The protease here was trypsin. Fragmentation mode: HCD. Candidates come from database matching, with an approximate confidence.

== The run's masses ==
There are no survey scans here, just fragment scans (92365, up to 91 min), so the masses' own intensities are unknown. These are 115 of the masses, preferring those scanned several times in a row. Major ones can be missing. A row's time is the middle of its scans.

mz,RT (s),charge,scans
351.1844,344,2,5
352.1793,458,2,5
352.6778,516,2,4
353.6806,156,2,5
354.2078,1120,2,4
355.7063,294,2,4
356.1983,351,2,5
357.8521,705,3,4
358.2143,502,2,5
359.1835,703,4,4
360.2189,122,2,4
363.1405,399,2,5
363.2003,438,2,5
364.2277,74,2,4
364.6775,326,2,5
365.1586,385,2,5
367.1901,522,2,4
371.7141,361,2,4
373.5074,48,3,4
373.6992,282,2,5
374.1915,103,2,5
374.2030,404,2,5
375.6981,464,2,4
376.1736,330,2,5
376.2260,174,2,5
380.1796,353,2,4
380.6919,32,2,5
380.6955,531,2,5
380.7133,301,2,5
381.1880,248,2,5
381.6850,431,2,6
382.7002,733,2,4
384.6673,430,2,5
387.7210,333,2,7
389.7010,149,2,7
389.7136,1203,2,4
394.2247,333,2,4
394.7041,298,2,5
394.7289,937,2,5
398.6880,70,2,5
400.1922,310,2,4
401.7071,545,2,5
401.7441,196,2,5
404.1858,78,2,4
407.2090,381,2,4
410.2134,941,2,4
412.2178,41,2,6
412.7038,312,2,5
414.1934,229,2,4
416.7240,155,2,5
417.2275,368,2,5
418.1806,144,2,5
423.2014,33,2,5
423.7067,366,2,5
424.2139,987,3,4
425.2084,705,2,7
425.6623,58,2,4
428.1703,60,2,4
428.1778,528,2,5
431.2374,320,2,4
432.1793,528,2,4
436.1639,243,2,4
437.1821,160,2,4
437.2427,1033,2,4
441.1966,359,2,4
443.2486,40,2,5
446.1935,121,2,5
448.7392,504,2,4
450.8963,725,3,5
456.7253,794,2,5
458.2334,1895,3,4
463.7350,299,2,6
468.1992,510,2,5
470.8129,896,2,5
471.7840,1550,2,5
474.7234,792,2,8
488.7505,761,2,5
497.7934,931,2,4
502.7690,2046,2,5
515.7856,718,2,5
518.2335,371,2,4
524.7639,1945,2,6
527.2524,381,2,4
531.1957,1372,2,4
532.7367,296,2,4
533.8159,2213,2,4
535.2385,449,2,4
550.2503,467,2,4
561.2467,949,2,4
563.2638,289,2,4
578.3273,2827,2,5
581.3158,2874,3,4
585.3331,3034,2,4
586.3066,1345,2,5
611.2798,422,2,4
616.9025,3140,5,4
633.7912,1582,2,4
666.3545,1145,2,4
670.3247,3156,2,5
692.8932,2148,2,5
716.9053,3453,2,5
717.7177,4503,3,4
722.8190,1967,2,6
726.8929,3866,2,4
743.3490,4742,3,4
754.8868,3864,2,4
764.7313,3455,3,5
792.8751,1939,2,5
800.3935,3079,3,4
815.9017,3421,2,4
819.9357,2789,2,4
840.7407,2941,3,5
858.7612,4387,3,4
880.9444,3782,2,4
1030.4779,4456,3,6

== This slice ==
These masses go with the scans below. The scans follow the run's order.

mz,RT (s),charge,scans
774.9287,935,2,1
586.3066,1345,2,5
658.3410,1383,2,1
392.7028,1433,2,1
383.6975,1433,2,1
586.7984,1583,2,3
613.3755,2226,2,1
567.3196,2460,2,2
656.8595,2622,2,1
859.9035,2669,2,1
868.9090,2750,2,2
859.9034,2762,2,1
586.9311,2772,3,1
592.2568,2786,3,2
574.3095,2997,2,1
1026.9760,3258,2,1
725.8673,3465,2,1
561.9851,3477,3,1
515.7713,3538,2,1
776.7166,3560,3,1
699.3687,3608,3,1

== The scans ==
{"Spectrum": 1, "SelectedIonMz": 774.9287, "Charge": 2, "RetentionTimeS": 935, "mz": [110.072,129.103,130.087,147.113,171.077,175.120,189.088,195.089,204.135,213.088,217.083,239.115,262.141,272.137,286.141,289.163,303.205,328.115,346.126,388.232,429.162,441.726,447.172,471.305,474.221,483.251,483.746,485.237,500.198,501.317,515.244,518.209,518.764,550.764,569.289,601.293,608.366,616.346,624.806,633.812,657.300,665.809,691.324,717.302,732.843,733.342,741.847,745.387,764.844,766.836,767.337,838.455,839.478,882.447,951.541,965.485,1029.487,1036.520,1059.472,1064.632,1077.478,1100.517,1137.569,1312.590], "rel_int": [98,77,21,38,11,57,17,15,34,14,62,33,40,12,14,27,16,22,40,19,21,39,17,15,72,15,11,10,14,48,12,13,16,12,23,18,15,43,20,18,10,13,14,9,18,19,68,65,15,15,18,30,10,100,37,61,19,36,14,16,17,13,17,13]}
Peptide matches:
1. VADAQIITEHPAKR - confident
What each peak is: 175.12 y1 | 471.31 y4 | 608.37 y5 | 838.46 y7 | 951.54 y8 | 1064.63 y9 | 286.14 b3 | 485.24 b5 | 110.07 imm H
Apparently also in the isolation window: TDETAM(ox)HEDLVNR, charge 2, m/z 773.84; its peaks: 217.08 b2 | 289.16 y2 | 346.13 b3 | 388.23 y3 | 447.17 b4 | 501.32 y4 | 518.21 b5 | 616.35 y5 | 745.39 y6 | 882.45 y7 | 1029.49 y8 | 1100.52 y9

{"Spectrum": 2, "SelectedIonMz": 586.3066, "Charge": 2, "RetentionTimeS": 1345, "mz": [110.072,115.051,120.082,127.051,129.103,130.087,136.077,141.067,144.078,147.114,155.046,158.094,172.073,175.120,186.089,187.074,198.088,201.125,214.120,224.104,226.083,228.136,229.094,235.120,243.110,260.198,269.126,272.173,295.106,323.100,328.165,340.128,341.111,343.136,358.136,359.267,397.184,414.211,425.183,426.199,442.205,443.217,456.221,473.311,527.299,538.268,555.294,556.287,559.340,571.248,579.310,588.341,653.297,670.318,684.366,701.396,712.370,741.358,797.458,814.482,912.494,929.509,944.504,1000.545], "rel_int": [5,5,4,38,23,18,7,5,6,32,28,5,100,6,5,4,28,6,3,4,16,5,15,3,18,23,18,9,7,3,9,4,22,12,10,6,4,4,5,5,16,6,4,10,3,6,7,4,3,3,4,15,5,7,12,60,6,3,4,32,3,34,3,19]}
Peptide matches:
1. GNADINNNVLK - confident
What each peak is: 147.11 y1 | 260.20 y2 | 359.27 y3 | 473.31 y4 | 701.40 y6 | 814.48 y7 | 929.51 y8 | 1000.55 y9 | 172.07 b2 | 243.11 b3 | 358.14 b4 | 129.10 y1-H2O | 130.09 y1-NH3 | 684.37 y6-NH3 | 797.46 y7-NH3 | 155.05 b2-NH3 | 226.08 b3-NH3 | 340.13 b4-H2O | 341.11 b4-NH3 | 144.08 a2 | 158.09 internal NA-CO | 186.09 internal NA | 187.07 internal AD | 214.12 internal NV | 228.14 internal IN | 229.09 internal NN | 328.17 internal NNV | 343.14 internal NNN | 442.21 internal NNNV | 456.22 internal INNN

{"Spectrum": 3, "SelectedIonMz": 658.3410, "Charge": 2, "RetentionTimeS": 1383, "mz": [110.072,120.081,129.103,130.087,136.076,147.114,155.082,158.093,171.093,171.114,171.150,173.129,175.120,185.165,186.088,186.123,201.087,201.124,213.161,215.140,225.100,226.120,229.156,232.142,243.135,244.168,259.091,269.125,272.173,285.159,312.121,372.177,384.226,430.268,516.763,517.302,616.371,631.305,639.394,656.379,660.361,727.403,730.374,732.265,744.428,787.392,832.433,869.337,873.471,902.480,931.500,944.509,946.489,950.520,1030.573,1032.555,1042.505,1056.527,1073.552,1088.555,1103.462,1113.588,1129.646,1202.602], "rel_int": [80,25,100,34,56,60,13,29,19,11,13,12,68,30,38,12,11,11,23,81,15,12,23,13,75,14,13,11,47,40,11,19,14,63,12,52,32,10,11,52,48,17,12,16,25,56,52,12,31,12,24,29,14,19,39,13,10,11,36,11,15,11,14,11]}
Peptide matches:
1. LEEAEQVSPSVK - confident
What each peak is: 147.11 y1 | 430.27 y4 | 517.30 y5 | 616.37 y6 | 744.43 y7 | 873.47 y8 | 944.51 y9 | 1073.55 y10 | 1202.60 y11 | 243.14 b2 | 372.18 b3 | 129.10 y1-H2O | 130.09 y1-NH3 | 229.16 y2-NH3 | 727.40 y7-NH3 | 1056.53 y10-NH3 | 215.14 a2

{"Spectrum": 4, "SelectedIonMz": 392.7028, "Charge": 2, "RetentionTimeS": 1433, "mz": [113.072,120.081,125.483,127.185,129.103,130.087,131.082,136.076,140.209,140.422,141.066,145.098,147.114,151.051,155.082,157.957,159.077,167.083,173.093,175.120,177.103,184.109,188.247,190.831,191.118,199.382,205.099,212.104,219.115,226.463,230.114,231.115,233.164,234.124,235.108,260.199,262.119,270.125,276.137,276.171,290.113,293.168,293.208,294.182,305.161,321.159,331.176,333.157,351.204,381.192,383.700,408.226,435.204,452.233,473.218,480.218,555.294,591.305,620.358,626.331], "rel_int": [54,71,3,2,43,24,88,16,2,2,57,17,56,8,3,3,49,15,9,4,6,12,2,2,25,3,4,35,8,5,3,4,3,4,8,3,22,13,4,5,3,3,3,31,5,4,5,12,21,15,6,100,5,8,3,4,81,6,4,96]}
Peptide matches:
1. GTAFGGFK - confident
What each peak is: 147.11 y1 | 294.18 y2 | 351.20 y3 | 408.23 y4 | 555.29 y5 | 626.33 y6 | 159.08 b2 | 230.11 b3 | 129.10 y1-H2O | 130.09 y1-NH3 | 276.17 y2-H2O | 141.07 b2-H2O | 212.10 b3-H2O | 473.22 b6-H2O | 131.08 a2 | 383.70 precursor-H2O++ | 145.10 internal TA-CO | 155.08 internal TA-H2O | 173.09 internal TA | 177.10 internal FG-CO | 191.12 internal AF-CO | 205.10 internal FG | 219.12 internal AF | 262.12 internal FGG | 276.14 internal AFG | 333.16 internal AFGG | 120.08 imm F

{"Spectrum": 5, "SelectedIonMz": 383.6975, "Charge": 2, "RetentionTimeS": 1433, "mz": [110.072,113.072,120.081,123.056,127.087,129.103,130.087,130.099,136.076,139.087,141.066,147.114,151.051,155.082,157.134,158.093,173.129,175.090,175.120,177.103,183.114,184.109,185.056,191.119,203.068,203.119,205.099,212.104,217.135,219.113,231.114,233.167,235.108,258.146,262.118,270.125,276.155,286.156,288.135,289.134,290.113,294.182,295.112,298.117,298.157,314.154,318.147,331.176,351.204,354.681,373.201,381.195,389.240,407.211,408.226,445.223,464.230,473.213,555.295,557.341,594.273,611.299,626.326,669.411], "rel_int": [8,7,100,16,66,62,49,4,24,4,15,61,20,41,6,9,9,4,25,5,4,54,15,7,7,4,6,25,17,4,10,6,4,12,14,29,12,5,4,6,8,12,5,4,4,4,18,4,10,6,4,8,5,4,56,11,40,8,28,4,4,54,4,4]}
Against scan 4, this peptide measures about 18.01 Da lighter. Shared peaks include scan 4's y1, y2, y3, y4, y5 and y6. Shifted by that mass: scan 4's b2 to 141.07, b3 to 212.10.
Peptide matches:
1. GT(-h2o)AFGGFK - fairly confident
What each peak is: 147.11 y1 | 294.18 y2 | 351.20 y3 | 408.23 y4 | 555.30 y5 | 626.33 y6 | 141.07 b2 | 212.10 b3 | 473.21 b6 | 129.10 y1-H2O | 130.09 y1-NH3 | 123.06 b2-H2O | 113.07 a2 | 184.11 a3 | 445.22 a6 | 127.09 internal T(-h2o)A-CO | 155.08 internal T(-h2o)A | 177.10 internal FG-CO | 191.12 internal AF-CO | 205.10 internal FG | 219.11 internal AF | 262.12 internal FGG | 120.08 imm F

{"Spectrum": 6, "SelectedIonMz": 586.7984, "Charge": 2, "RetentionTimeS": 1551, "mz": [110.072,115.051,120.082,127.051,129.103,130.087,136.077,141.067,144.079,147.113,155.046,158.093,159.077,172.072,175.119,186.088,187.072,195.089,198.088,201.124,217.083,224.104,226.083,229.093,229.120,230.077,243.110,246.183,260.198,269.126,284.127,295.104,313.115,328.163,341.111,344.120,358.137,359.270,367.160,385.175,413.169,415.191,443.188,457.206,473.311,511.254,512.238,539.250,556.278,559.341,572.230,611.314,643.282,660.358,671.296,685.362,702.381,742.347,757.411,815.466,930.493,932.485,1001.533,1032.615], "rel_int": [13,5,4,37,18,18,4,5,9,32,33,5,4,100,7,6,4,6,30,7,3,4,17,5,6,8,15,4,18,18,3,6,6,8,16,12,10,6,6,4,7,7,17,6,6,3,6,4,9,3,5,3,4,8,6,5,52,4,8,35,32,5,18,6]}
Against scan 2, the neutral mass is about 0.98 Da heavier. Shared peaks include that scan's b2, b3, b4, y1, y2, y3 and y4. Moved by the same mass: scan 2's y6 to 702.38, y7 to 815.47, y8 to 930.49, y9 to 1001.53.
Peptide matches:
1. GNADINN(deam)NVLK - tentative
2. GNADIN(deam)NNVLK - doubtful
The site of the modification is ambiguous.
What each peak is for the first candidate: 147.11 y1 | 260.20 y2 | 359.27 y3 | 473.31 y4 | 702.38 y6 | 815.47 y7 | 930.49 y8 | 1001.53 y9 | 172.07 b2 | 243.11 b3 | 358.14 b4 | 129.10 y1-H2O | 130.09 y1-NH3 | 155.05 b2-NH3 | 226.08 b3-NH3 | 341.11 b4-NH3 | 144.08 a2 | 158.09 internal NA-CO | 159.08 internal AD-CO | 186.09 internal NA | 187.07 internal AD | 201.12 internal DI-CO | 229.12 internal DI | 230.08 internal NN(deam) | 344.12 internal NN(deam)N | 443.19 internal NN(deam)NV | 457.21 internal INN(deam)N

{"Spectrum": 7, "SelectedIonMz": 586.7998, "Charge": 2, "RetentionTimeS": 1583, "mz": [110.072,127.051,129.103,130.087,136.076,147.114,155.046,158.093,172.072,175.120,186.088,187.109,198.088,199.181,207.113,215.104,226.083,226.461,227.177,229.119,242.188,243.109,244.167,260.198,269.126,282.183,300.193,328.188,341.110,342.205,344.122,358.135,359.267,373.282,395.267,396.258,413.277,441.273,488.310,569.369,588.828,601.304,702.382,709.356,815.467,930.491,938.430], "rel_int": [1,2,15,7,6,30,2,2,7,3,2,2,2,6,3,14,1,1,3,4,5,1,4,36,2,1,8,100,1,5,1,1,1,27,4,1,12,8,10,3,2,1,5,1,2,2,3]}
Peptide matches:
1. GNADINN(deam)NVLK - doubtful
2. GNADIN(deam)NNVLK - doubtful
3. GNADINNN(deam)VLK - doubtful
The site of the modification is ambiguous.
What each peak is for the first candidate: 147.11 y1 | 260.20 y2 | 359.27 y3 | 702.38 y6 | 815.47 y7 | 930.49 y8 | 172.07 b2 | 243.11 b3 | 358.14 b4 | 129.10 y1-H2O | 130.09 y1-NH3 | 242.19 y2-H2O | 155.05 b2-NH3 | 226.08 b3-NH3 | 341.11 b4-NH3 | 344.12 internal NN(deam)N

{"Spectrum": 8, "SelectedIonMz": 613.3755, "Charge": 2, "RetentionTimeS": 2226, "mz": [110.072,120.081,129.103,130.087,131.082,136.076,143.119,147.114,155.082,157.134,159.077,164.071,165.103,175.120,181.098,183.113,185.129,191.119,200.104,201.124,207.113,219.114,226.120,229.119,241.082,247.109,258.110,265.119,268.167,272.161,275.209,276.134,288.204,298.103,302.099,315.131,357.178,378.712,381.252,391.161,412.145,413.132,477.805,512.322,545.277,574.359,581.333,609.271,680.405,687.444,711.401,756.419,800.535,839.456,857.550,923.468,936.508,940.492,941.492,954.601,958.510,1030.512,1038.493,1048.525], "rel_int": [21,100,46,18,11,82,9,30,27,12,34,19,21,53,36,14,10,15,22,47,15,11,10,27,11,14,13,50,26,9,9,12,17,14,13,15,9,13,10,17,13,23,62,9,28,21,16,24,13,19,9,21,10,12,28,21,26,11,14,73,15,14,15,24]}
Peptide matches:
1. TGLPGLIAEVKK - fairly confident
What each peak is: 147.11 y1 | 275.21 y2 | 574.36 y5 | 687.44 y6 | 800.54 y7 | 857.55 y8 | 954.60 y9 | 477.81 y9++ | 159.08 b2 | 272.16 b3 | 129.10 y1-H2O | 130.09 y1-NH3 | 131.08 a2 | 268.17 internal GLP | 381.25 internal LPGL | 581.33 internal PGLIAE

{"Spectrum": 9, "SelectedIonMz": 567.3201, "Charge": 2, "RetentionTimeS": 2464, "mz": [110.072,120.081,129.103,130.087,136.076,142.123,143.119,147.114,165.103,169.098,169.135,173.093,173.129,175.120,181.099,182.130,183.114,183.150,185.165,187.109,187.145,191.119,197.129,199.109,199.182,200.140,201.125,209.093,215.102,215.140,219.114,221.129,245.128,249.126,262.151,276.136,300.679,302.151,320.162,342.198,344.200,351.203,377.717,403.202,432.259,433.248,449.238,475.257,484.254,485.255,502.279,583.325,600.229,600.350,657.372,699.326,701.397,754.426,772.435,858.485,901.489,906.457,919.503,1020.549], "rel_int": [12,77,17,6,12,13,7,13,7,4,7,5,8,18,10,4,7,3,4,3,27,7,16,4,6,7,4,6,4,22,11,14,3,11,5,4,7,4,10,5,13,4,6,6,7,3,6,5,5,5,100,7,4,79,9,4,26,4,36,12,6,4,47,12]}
Peptide matches:
1. ITFATPAGLSR - confident
What each peak is: 175.12 y1 | 262.15 y2 | 432.26 y4 | 600.35 y6 | 300.68 y6++ | 701.40 y7 | 351.20 y7++ | 772.44 y8 | 919.50 y9 | 1020.55 y10 | 215.14 b2 | 433.25 b4 | 245.13 y2-NH3 | 583.33 y6-NH3 | 342.20 y7-H2O++ | 754.43 y8-H2O | 377.72 y8-H2O++ | 901.49 y9-H2O | 197.13 b2-H2O | 344.20 b3-H2O | 187.15 a2 | 169.10 internal PA | 173.09 internal AT | 173.13 internal LS-CO | 181.10 internal TP-H2O | 183.11 internal LS-H2O | 191.12 internal FA-CO | 199.11 internal TP | 201.13 internal LS | 219.11 internal FA | 221.13 internal TF-CO | 249.13 internal TF | 302.15 internal TFA-H2O | 320.16 internal TFA | 120.08 imm F

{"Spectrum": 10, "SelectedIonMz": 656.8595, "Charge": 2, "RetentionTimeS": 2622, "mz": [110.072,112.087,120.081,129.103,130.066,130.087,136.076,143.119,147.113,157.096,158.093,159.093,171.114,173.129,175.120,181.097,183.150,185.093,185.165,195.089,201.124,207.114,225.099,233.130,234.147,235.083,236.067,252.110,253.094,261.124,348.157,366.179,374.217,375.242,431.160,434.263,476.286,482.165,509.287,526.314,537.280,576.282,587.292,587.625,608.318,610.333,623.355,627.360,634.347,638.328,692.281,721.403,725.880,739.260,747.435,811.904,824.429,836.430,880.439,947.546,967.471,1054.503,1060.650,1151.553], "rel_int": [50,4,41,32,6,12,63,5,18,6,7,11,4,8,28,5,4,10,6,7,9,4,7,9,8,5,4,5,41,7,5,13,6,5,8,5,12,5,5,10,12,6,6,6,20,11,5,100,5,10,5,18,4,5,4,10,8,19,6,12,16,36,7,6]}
Peptide matches:
1. DHLSLLAESLSK - confident
What each peak is: 147.11 y1 | 234.15 y2 | 434.26 y4 | 634.35 y6 | 747.44 y7 | 374.22 y7++ | 947.55 y9 | 253.09 b2 | 366.18 b3 | 129.10 y1-H2O | 130.09 y1-NH3 | 235.08 b2-H2O | 225.10 a2 | 110.07 imm H
Apparently also in the isolation window: YPSMDLAYAAGR, charge 2, m/z 657.81; its peaks: 175.12 y1 | 261.12 b2 | 348.16 b3 | 537.28 y5 | 608.32 y6 | 721.40 y7 | 836.43 y8 | 967.47 y9 | 1054.50 y10 | 1151.55 y11

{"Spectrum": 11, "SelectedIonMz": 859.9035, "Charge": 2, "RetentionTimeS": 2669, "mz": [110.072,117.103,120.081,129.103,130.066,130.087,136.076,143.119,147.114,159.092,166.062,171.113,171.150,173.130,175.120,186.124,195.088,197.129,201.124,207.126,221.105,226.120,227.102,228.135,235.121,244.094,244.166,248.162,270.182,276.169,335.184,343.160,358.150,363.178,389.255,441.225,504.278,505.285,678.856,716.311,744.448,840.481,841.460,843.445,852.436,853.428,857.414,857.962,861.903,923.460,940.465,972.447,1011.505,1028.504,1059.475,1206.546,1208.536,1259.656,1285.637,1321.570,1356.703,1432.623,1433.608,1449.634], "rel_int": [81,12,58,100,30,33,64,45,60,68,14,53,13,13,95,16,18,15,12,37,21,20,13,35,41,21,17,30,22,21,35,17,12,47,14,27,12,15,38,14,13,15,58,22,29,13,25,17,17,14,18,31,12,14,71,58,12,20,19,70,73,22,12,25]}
Peptide matches:
1. GLVQDFSDD(-h2o)QQDITR - leaning
2. GLVQDFSDDQQD(-h2o)ITR - doubtful
The site of the modification is ambiguous.
What each peak is for the first candidate: 175.12 y1 | 276.17 y2 | 389.26 y3 | 504.28 y4 | 857.41 y7 | 972.45 y8 | 1059.48 y9 | 1206.55 y10 | 1321.57 y11 | 1449.63 y12 | 171.11 b2 | 270.18 b3 | 716.31 y12-H2O++ | 143.12 a2 | 343.16 internal VQD | 120.08 imm F

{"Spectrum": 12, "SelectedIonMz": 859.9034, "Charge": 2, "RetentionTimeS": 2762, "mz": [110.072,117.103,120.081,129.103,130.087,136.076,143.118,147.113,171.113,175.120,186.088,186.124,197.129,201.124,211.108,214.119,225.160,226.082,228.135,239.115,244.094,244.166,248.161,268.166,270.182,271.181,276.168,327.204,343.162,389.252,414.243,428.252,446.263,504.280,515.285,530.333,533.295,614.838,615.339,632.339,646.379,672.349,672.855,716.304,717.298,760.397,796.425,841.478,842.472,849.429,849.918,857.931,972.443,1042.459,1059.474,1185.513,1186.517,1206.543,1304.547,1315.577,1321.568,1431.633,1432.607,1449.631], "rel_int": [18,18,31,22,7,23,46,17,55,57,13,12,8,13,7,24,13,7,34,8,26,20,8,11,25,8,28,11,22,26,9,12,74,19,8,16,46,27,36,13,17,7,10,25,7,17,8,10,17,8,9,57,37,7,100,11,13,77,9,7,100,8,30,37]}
Peptide matches:
1. GLVQDFSD(-h2o)DQQDITR - tentative
2. GLVQDFSDD(-h2o)QQDITR - tentative
The site of the modification is ambiguous.
What each peak is for the first candidate: 175.12 y1 | 276.17 y2 | 389.25 y3 | 504.28 y4 | 632.34 y5 | 760.40 y6 | 972.44 y8 | 1059.47 y9 | 1206.54 y10 | 1321.57 y11 | 1449.63 y12 | 171.11 b2 | 270.18 b3 | 1304.55 y11-NH3 | 1432.61 y12-NH3 | 143.12 a2 | 228.14 internal VQ | 244.09 internal QD | 343.16 internal VQD | 120.08 imm F

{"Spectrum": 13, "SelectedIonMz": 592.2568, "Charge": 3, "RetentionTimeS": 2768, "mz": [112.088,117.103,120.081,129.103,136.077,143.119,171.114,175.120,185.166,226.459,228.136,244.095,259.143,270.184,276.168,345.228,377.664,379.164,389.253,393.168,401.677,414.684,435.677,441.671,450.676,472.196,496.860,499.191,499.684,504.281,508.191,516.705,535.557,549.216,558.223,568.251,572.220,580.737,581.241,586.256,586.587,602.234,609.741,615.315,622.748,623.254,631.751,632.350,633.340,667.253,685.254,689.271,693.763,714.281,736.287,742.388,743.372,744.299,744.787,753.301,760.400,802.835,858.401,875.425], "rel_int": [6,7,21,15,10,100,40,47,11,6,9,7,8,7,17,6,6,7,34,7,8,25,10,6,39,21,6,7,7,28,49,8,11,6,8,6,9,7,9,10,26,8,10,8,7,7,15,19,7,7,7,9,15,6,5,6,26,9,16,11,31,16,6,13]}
Peptide matches:
1. GLVQDFSDDQQDITR and a calcium ion in place of two protons (+37.947 Da), position not fixed by the fragments - fairly confident
What each peak is: 175.12 y1 | 276.17 y2 | 389.25 y3 | 504.28 y4 | 760.40 y6 | 875.43 y7 | 558.22 y9++ | 631.75 y10++ | 689.27 y11++ | 753.30 y12++ | 802.84 y13++ | 535.56 y13+++ | 171.11 b2 | 270.18 b3 | 259.14 y2-NH3 | 615.32 y5-NH3 | 742.39 y6-H2O | 743.37 y6-NH3 | 858.40 y7-NH3 | 549.22 y9-H2O++ | 622.75 y10-H2O++ | 744.30 y12-H2O++ | 744.79 y12-NH3++ | 143.12 a2 | 586.26 precursor-H2O+++ | 586.59 precursor-NH3+++ | 228.14 internal VQ | 244.10 internal QD | 112.09 imm R-NH3 | 120.08 imm F | 623.25 y10-H2O++ 13C

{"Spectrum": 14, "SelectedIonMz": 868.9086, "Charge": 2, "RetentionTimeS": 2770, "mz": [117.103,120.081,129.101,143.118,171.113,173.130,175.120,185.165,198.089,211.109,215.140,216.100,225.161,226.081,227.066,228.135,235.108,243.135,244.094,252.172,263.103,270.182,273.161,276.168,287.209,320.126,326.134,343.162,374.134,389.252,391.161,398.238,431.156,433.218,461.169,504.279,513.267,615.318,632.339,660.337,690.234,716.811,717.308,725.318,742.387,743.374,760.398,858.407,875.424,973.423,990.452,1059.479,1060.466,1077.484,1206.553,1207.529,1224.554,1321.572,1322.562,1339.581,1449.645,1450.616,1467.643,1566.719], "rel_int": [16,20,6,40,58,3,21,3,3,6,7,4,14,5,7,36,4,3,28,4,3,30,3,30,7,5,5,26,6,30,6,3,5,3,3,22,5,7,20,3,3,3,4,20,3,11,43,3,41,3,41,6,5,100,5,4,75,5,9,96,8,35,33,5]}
Against scan 13, this peptide measures about 37.95 Da lighter. Recurring here: scan 13's b2, b3, y1, y2, y3, y4, y6 and y7.
Peptide matches:
1. GLVQDFSDDQQDITR - confident
What each peak is: 175.12 y1 | 276.17 y2 | 389.25 y3 | 504.28 y4 | 632.34 y5 | 760.40 y6 | 875.42 y7 | 990.45 y8 | 1077.48 y9 | 1224.55 y10 | 1339.58 y11 | 1467.64 y12 | 1566.72 y13 | 171.11 b2 | 270.18 b3 | 398.24 b4 | 513.27 b5 | 660.34 b6 | 615.32 y5-NH3 | 742.39 y6-H2O | 743.37 y6-NH3 | 973.42 y8-NH3 | 1059.48 y9-H2O | 1060.47 y9-NH3 | 1206.55 y10-H2O | 1207.53 y10-NH3 | 1321.57 y11-H2O | 1322.56 y11-NH3 | 1450.62 y12-NH3 | 725.32 y12-H2O++ | 252.17 b3-H2O | 143.12 a2 | 215.14 internal IT | 216.10 internal QD-CO | 228.14 internal VQ | 235.11 internal FS | 244.09 internal QD | 263.10 internal DF | 343.16 internal VQD | 391.16 internal QDF | 120.08 imm F

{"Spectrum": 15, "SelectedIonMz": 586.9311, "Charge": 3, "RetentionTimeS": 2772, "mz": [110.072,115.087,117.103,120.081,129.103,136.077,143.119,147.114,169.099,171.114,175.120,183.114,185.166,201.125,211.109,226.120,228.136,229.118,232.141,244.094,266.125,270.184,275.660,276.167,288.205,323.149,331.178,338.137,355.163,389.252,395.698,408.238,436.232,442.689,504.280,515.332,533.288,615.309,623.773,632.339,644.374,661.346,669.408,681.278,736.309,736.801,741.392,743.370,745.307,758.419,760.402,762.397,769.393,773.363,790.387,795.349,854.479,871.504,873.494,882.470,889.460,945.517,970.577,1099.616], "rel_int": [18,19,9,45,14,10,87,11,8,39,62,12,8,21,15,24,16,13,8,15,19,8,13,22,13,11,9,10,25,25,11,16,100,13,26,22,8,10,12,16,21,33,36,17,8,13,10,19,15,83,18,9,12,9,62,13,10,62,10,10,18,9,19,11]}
Compared with scan 14, the neutral mass is about 21.97 Da heavier. Recurring here: scan 14's b2, b3, y1, y2, y3, y4, y5 and y6.
Peptide matches:
1. GLVQDFSDDQQDITR with a sodium ion in place of a proton (+21.982 Da); the site is not settled - fairly confident
What each peak is: 175.12 y1 | 276.17 y2 | 389.25 y3 | 504.28 y4 | 632.34 y5 | 760.40 y6 | 623.77 y10++ | 681.28 y11++ | 745.31 y12++ | 171.11 b2 | 270.18 b3 | 615.31 y5-NH3 | 743.37 y6-NH3 | 736.31 y12-H2O++ | 736.80 y12-NH3++ | 143.12 a2 | 120.08 imm F

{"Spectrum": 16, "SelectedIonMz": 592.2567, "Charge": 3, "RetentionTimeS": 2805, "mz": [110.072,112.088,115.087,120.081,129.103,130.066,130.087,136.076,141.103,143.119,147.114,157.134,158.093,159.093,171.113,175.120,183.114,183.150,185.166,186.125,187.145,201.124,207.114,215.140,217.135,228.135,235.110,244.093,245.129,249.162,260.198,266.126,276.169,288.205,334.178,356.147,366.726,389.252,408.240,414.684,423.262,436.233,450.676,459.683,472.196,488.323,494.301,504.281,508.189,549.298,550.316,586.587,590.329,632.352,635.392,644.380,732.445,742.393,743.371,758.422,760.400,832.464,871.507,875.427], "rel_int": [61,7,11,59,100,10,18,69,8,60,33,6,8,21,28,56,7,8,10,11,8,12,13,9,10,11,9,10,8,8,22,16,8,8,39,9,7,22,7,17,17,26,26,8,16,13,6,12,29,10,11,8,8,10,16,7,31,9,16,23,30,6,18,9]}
Same precursor as scan 13. The peaks in common include that scan's b2, y1, y2, y3, y4, y6 and y7.
Peptide matches:
1. GLVQDFSDDQQDITR, carrying a calcium ion in place of two protons (+37.947 Da) at an undetermined site - fairly confident
What each peak is: 175.12 y1 | 276.17 y2 | 389.25 y3 | 504.28 y4 | 760.40 y6 | 875.43 y7 | 171.11 b2 | 158.09 y1-NH3 | 186.13 y3-H2O++ | 742.39 y6-H2O | 743.37 y6-NH3 | 143.12 a2 | 586.59 precursor-NH3+++ | 112.09 imm R-NH3 | 120.08 imm F

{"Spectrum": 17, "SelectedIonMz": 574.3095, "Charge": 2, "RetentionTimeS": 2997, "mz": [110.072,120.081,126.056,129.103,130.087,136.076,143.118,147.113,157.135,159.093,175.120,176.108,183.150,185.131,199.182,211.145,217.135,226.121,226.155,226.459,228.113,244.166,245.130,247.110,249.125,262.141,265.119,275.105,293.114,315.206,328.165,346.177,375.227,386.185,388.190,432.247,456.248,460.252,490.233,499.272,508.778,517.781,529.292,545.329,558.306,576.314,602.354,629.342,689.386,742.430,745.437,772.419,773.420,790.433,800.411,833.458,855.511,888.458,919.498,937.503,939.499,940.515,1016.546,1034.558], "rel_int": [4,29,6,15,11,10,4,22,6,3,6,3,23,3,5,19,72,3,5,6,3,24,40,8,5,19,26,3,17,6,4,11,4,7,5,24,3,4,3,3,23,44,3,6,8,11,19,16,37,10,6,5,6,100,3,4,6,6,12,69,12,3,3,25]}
Peptide matches:
1. EYIIAGWAPK - confident
What each peak is: 147.11 y1 | 244.17 y2 | 315.21 y3 | 558.31 y5 | 629.34 y6 | 742.43 y7 | 855.51 y8 | 293.11 b2 | 129.10 y1-H2O | 130.09 y1-NH3 | 226.16 y2-H2O | 275.11 b2-H2O | 388.19 b3-H2O | 265.12 a2 | 136.08 imm Y | 159.09 imm W
Apparently also in the isolation window: IPFTSGLGLDK, charge 2, m/z 574.32; its peaks: 211.15 b2 | 262.14 y2 | 375.23 y3 | 432.25 y4 | 545.33 y5 | 602.35 y6 | 689.39 y7 | 773.42 b8 | 790.43 y8 | 937.50 y9 | 1034.56 y10

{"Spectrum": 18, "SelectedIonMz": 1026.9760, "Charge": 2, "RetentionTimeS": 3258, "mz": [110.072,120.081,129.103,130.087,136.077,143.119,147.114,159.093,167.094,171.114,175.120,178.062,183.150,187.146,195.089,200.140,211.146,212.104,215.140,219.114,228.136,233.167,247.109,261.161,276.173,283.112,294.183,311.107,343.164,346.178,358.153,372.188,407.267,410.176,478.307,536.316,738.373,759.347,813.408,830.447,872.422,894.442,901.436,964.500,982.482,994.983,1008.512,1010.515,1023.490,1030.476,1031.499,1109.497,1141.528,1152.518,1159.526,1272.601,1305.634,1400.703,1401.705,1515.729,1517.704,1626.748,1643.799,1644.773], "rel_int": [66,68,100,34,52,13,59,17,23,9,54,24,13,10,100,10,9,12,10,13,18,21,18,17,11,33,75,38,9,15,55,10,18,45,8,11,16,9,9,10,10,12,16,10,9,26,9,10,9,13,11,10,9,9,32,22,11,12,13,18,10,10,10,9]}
Peptide matches:
1. M(ox)YVQDKIEEYSDEIFK - confident
What each peak is: 147.11 y1 | 294.18 y2 | 407.27 y3 | 536.32 y4 | 738.37 y6 | 901.44 y7 | 1030.48 y8 | 1159.53 y9 | 1272.60 y10 | 1400.70 y11 | 1515.73 y12 | 1643.80 y13 | 311.11 b2 | 410.18 b3 | 894.44 b7 | 1023.49 b8 | 1152.52 b9 | 129.10 y1-H2O | 130.09 y1-NH3 | 276.17 y2-H2O | 1626.75 y13-NH3 | 247.11 b2-CH4SO | 346.18 b3-CH4SO | 830.45 b7-CH4SO | 283.11 a2 | 994.98 precursor-CH4SO++ | 200.14 internal VQ-CO | 228.14 internal VQ | 233.17 internal IF-CO | 261.16 internal IF | 343.16 internal VQD | 372.19 internal QDK | 120.08 imm F | 136.08 imm Y | 1401.71 y11 13C

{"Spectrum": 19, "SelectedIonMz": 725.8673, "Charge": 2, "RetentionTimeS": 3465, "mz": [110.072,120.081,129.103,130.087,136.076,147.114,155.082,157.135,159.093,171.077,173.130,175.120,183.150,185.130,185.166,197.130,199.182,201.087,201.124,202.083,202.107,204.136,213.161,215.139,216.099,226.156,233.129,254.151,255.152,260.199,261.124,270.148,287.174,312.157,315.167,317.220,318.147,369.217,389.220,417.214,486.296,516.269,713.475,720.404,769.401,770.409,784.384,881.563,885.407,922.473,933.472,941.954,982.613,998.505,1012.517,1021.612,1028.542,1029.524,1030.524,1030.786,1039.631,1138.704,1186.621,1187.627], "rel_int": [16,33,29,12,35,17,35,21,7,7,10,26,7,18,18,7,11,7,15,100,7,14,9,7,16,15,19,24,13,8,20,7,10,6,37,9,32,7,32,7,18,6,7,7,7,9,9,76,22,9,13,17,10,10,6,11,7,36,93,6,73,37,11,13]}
Peptide matches:
1. QSLAEAMSFPELK - fairly confident
What each peak is: 147.11 y1 | 260.20 y2 | 486.30 y4 | 720.40 y6 | 922.47 y8 | 216.10 b2 | 129.10 y1-H2O | 130.09 y1-NH3 | 417.21 y7-H2O++ | 312.16 b3-NH3 | 120.08 imm F

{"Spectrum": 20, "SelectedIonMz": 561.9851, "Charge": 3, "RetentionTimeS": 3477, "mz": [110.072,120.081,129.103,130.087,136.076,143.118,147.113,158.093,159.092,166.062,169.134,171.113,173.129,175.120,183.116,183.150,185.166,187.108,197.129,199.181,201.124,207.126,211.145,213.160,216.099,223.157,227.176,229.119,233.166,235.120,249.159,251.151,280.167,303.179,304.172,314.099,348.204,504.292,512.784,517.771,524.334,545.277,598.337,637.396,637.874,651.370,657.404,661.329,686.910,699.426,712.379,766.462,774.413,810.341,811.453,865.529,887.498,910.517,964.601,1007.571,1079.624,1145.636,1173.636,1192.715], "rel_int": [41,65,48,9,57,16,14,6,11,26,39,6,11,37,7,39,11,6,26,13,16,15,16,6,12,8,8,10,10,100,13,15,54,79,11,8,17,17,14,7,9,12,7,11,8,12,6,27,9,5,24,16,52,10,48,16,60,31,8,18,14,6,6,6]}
Peptide matches:
1. LSQYLDVVELHLVR - confident
What each peak is: 175.12 y1 | 524.33 y4 | 766.46 y6 | 865.53 y7 | 964.60 y8 | 1079.62 y9 | 1192.72 y10 | 201.12 b2 | 158.09 y1-NH3 | 183.12 b2-H2O | 173.13 a2 | 110.07 imm H | 136.08 imm Y

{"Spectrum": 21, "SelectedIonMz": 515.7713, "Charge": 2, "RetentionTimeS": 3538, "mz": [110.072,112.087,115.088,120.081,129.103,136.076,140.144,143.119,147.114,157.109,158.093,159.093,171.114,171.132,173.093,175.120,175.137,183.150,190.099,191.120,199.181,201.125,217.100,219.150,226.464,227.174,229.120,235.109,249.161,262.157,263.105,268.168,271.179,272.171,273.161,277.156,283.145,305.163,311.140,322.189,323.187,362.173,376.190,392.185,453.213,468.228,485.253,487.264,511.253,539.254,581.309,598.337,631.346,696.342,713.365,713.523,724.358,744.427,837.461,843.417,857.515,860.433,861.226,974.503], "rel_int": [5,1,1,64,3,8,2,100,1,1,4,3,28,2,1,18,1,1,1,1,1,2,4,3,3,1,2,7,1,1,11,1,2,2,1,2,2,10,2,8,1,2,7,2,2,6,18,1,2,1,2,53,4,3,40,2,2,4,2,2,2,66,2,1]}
Peptide matches:
1. AVFDLYFR - confident
What each peak is: 175.12 y1 | 322.19 y2 | 485.25 y3 | 598.34 y4 | 713.37 y5 | 860.43 y6 | 171.11 b2 | 157.11 y1-H2O | 158.09 y1-NH3 | 305.16 y2-NH3 | 468.23 y3-NH3 | 581.31 y4-NH3 | 696.34 y5-NH3 | 143.12 a2 | 201.13 internal DL-CO | 229.12 internal DL | 235.11 internal FD-CO | 249.16 internal LY-CO | 263.11 internal FD | 277.16 internal LY | 283.15 internal YF-CO | 311.14 internal YF | 362.17 internal VFD | 376.19 internal FDL | 392.19 internal DLY | 539.25 internal FDLY | 112.09 imm R-NH3 | 120.08 imm F | 136.08 imm Y

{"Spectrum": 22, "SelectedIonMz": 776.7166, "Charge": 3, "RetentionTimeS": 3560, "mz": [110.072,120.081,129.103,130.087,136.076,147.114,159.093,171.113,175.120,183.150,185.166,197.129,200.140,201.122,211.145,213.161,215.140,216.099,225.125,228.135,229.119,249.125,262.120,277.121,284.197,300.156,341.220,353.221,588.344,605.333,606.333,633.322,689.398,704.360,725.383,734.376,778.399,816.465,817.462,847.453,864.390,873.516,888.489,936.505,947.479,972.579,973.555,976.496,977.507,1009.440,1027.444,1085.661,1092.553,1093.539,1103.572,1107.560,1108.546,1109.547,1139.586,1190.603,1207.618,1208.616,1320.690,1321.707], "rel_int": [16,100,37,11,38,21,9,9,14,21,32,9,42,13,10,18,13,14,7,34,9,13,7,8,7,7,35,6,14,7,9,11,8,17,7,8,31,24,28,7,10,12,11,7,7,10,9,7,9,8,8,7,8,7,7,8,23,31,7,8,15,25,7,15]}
Peptide matches:
1. QFQTETEYVVSQAIAAQEASK - fairly confident
What each peak is: 147.11 y1 | 633.32 y6 | 704.36 y7 | 888.49 y9 | 1103.57 y11 | 864.39 b7 | 1027.44 b8 | 129.10 y1-H2O | 130.09 y1-NH3 | 1009.44 b8-H2O | 120.08 imm F | 136.08 imm Y

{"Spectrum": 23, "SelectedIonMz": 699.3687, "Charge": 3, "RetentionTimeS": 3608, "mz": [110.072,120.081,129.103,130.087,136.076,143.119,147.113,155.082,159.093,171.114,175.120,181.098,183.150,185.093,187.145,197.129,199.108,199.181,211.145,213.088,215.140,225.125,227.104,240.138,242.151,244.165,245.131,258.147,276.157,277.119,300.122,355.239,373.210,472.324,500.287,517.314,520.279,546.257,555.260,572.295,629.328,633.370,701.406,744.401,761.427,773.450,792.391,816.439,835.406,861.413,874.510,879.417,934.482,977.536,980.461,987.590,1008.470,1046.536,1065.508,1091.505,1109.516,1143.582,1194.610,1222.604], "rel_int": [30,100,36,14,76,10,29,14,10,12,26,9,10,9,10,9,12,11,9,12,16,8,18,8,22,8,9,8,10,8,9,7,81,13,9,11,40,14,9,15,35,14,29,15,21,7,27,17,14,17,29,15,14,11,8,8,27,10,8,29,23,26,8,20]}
Peptide matches:
1. RLTEEYSETLLQIFPEK - tentative
2. RLTEEYSETLIQIFPEK - tentative
Mass alone cannot separate the I and L versions.
What each peak is for the first candidate: 147.11 y1 | 276.16 y2 | 373.21 y3 | 520.28 y4 | 633.37 y5 | 761.43 y6 | 874.51 y7 | 987.59 y8 | 500.29 b4 | 629.33 b5 | 792.39 b6 | 879.42 b7 | 1008.47 b8 | 1109.52 b9 | 555.26 b9++ | 1222.60 b10 | 129.10 y1-H2O | 130.09 y1-NH3 | 258.15 y2-H2O | 744.40 y6-NH3 | 861.41 b7-H2O | 1091.51 b9-H2O | 546.26 b9-H2O++ | 1194.61 a10 | 187.15 internal LT-CO | 197.13 internal LT-H2O | 199.11 internal PE-CO | 215.14 internal LT | 227.10 internal PE | 242.15 internal LQ | 245.13 internal FP | 120.08 imm F | 136.08 imm Y

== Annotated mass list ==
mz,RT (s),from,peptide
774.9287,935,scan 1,VADAQIITEHPAKR
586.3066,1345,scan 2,GNADINNNVLK
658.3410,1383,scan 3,LEEAEQVSPSVK
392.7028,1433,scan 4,GTAFGGFK
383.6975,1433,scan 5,GT(-h2o)AFGGFK
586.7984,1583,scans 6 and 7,GNADINN(deam)NVLK (site uncertain)
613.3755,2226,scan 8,TGLPGLIAEVKK
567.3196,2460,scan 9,ITFATPAGLSR
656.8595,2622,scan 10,DHLSLLAESLSK
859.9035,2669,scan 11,GLVQDFSDD(-h2o)QQDITR (site uncertain)
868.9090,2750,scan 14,GLVQDFSDDQQDITR
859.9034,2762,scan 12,GLVQDFSD(-h2o)DQQDITR (site uncertain)
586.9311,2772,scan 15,GLVQDFSDDQQDITR + a sodium ion in place of a proton (+21.982 Da) (site open)
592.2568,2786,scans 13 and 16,"GLVQDFSDDQQDITR and a calcium ion in place of two protons (+37.947 Da), position not fixed by the fragments"
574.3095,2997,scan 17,EYIIAGWAPK
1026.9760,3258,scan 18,M(ox)YVQDKIEEYSDEIFK
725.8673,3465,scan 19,QSLAEAMSFPELK
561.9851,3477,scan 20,LSQYLDVVELHLVR
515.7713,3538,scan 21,AVFDLYFR
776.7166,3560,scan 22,QFQTETEYVVSQAIAAQEASK
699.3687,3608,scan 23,RLTEEYSETLLQIFPEK (I or L uncertain)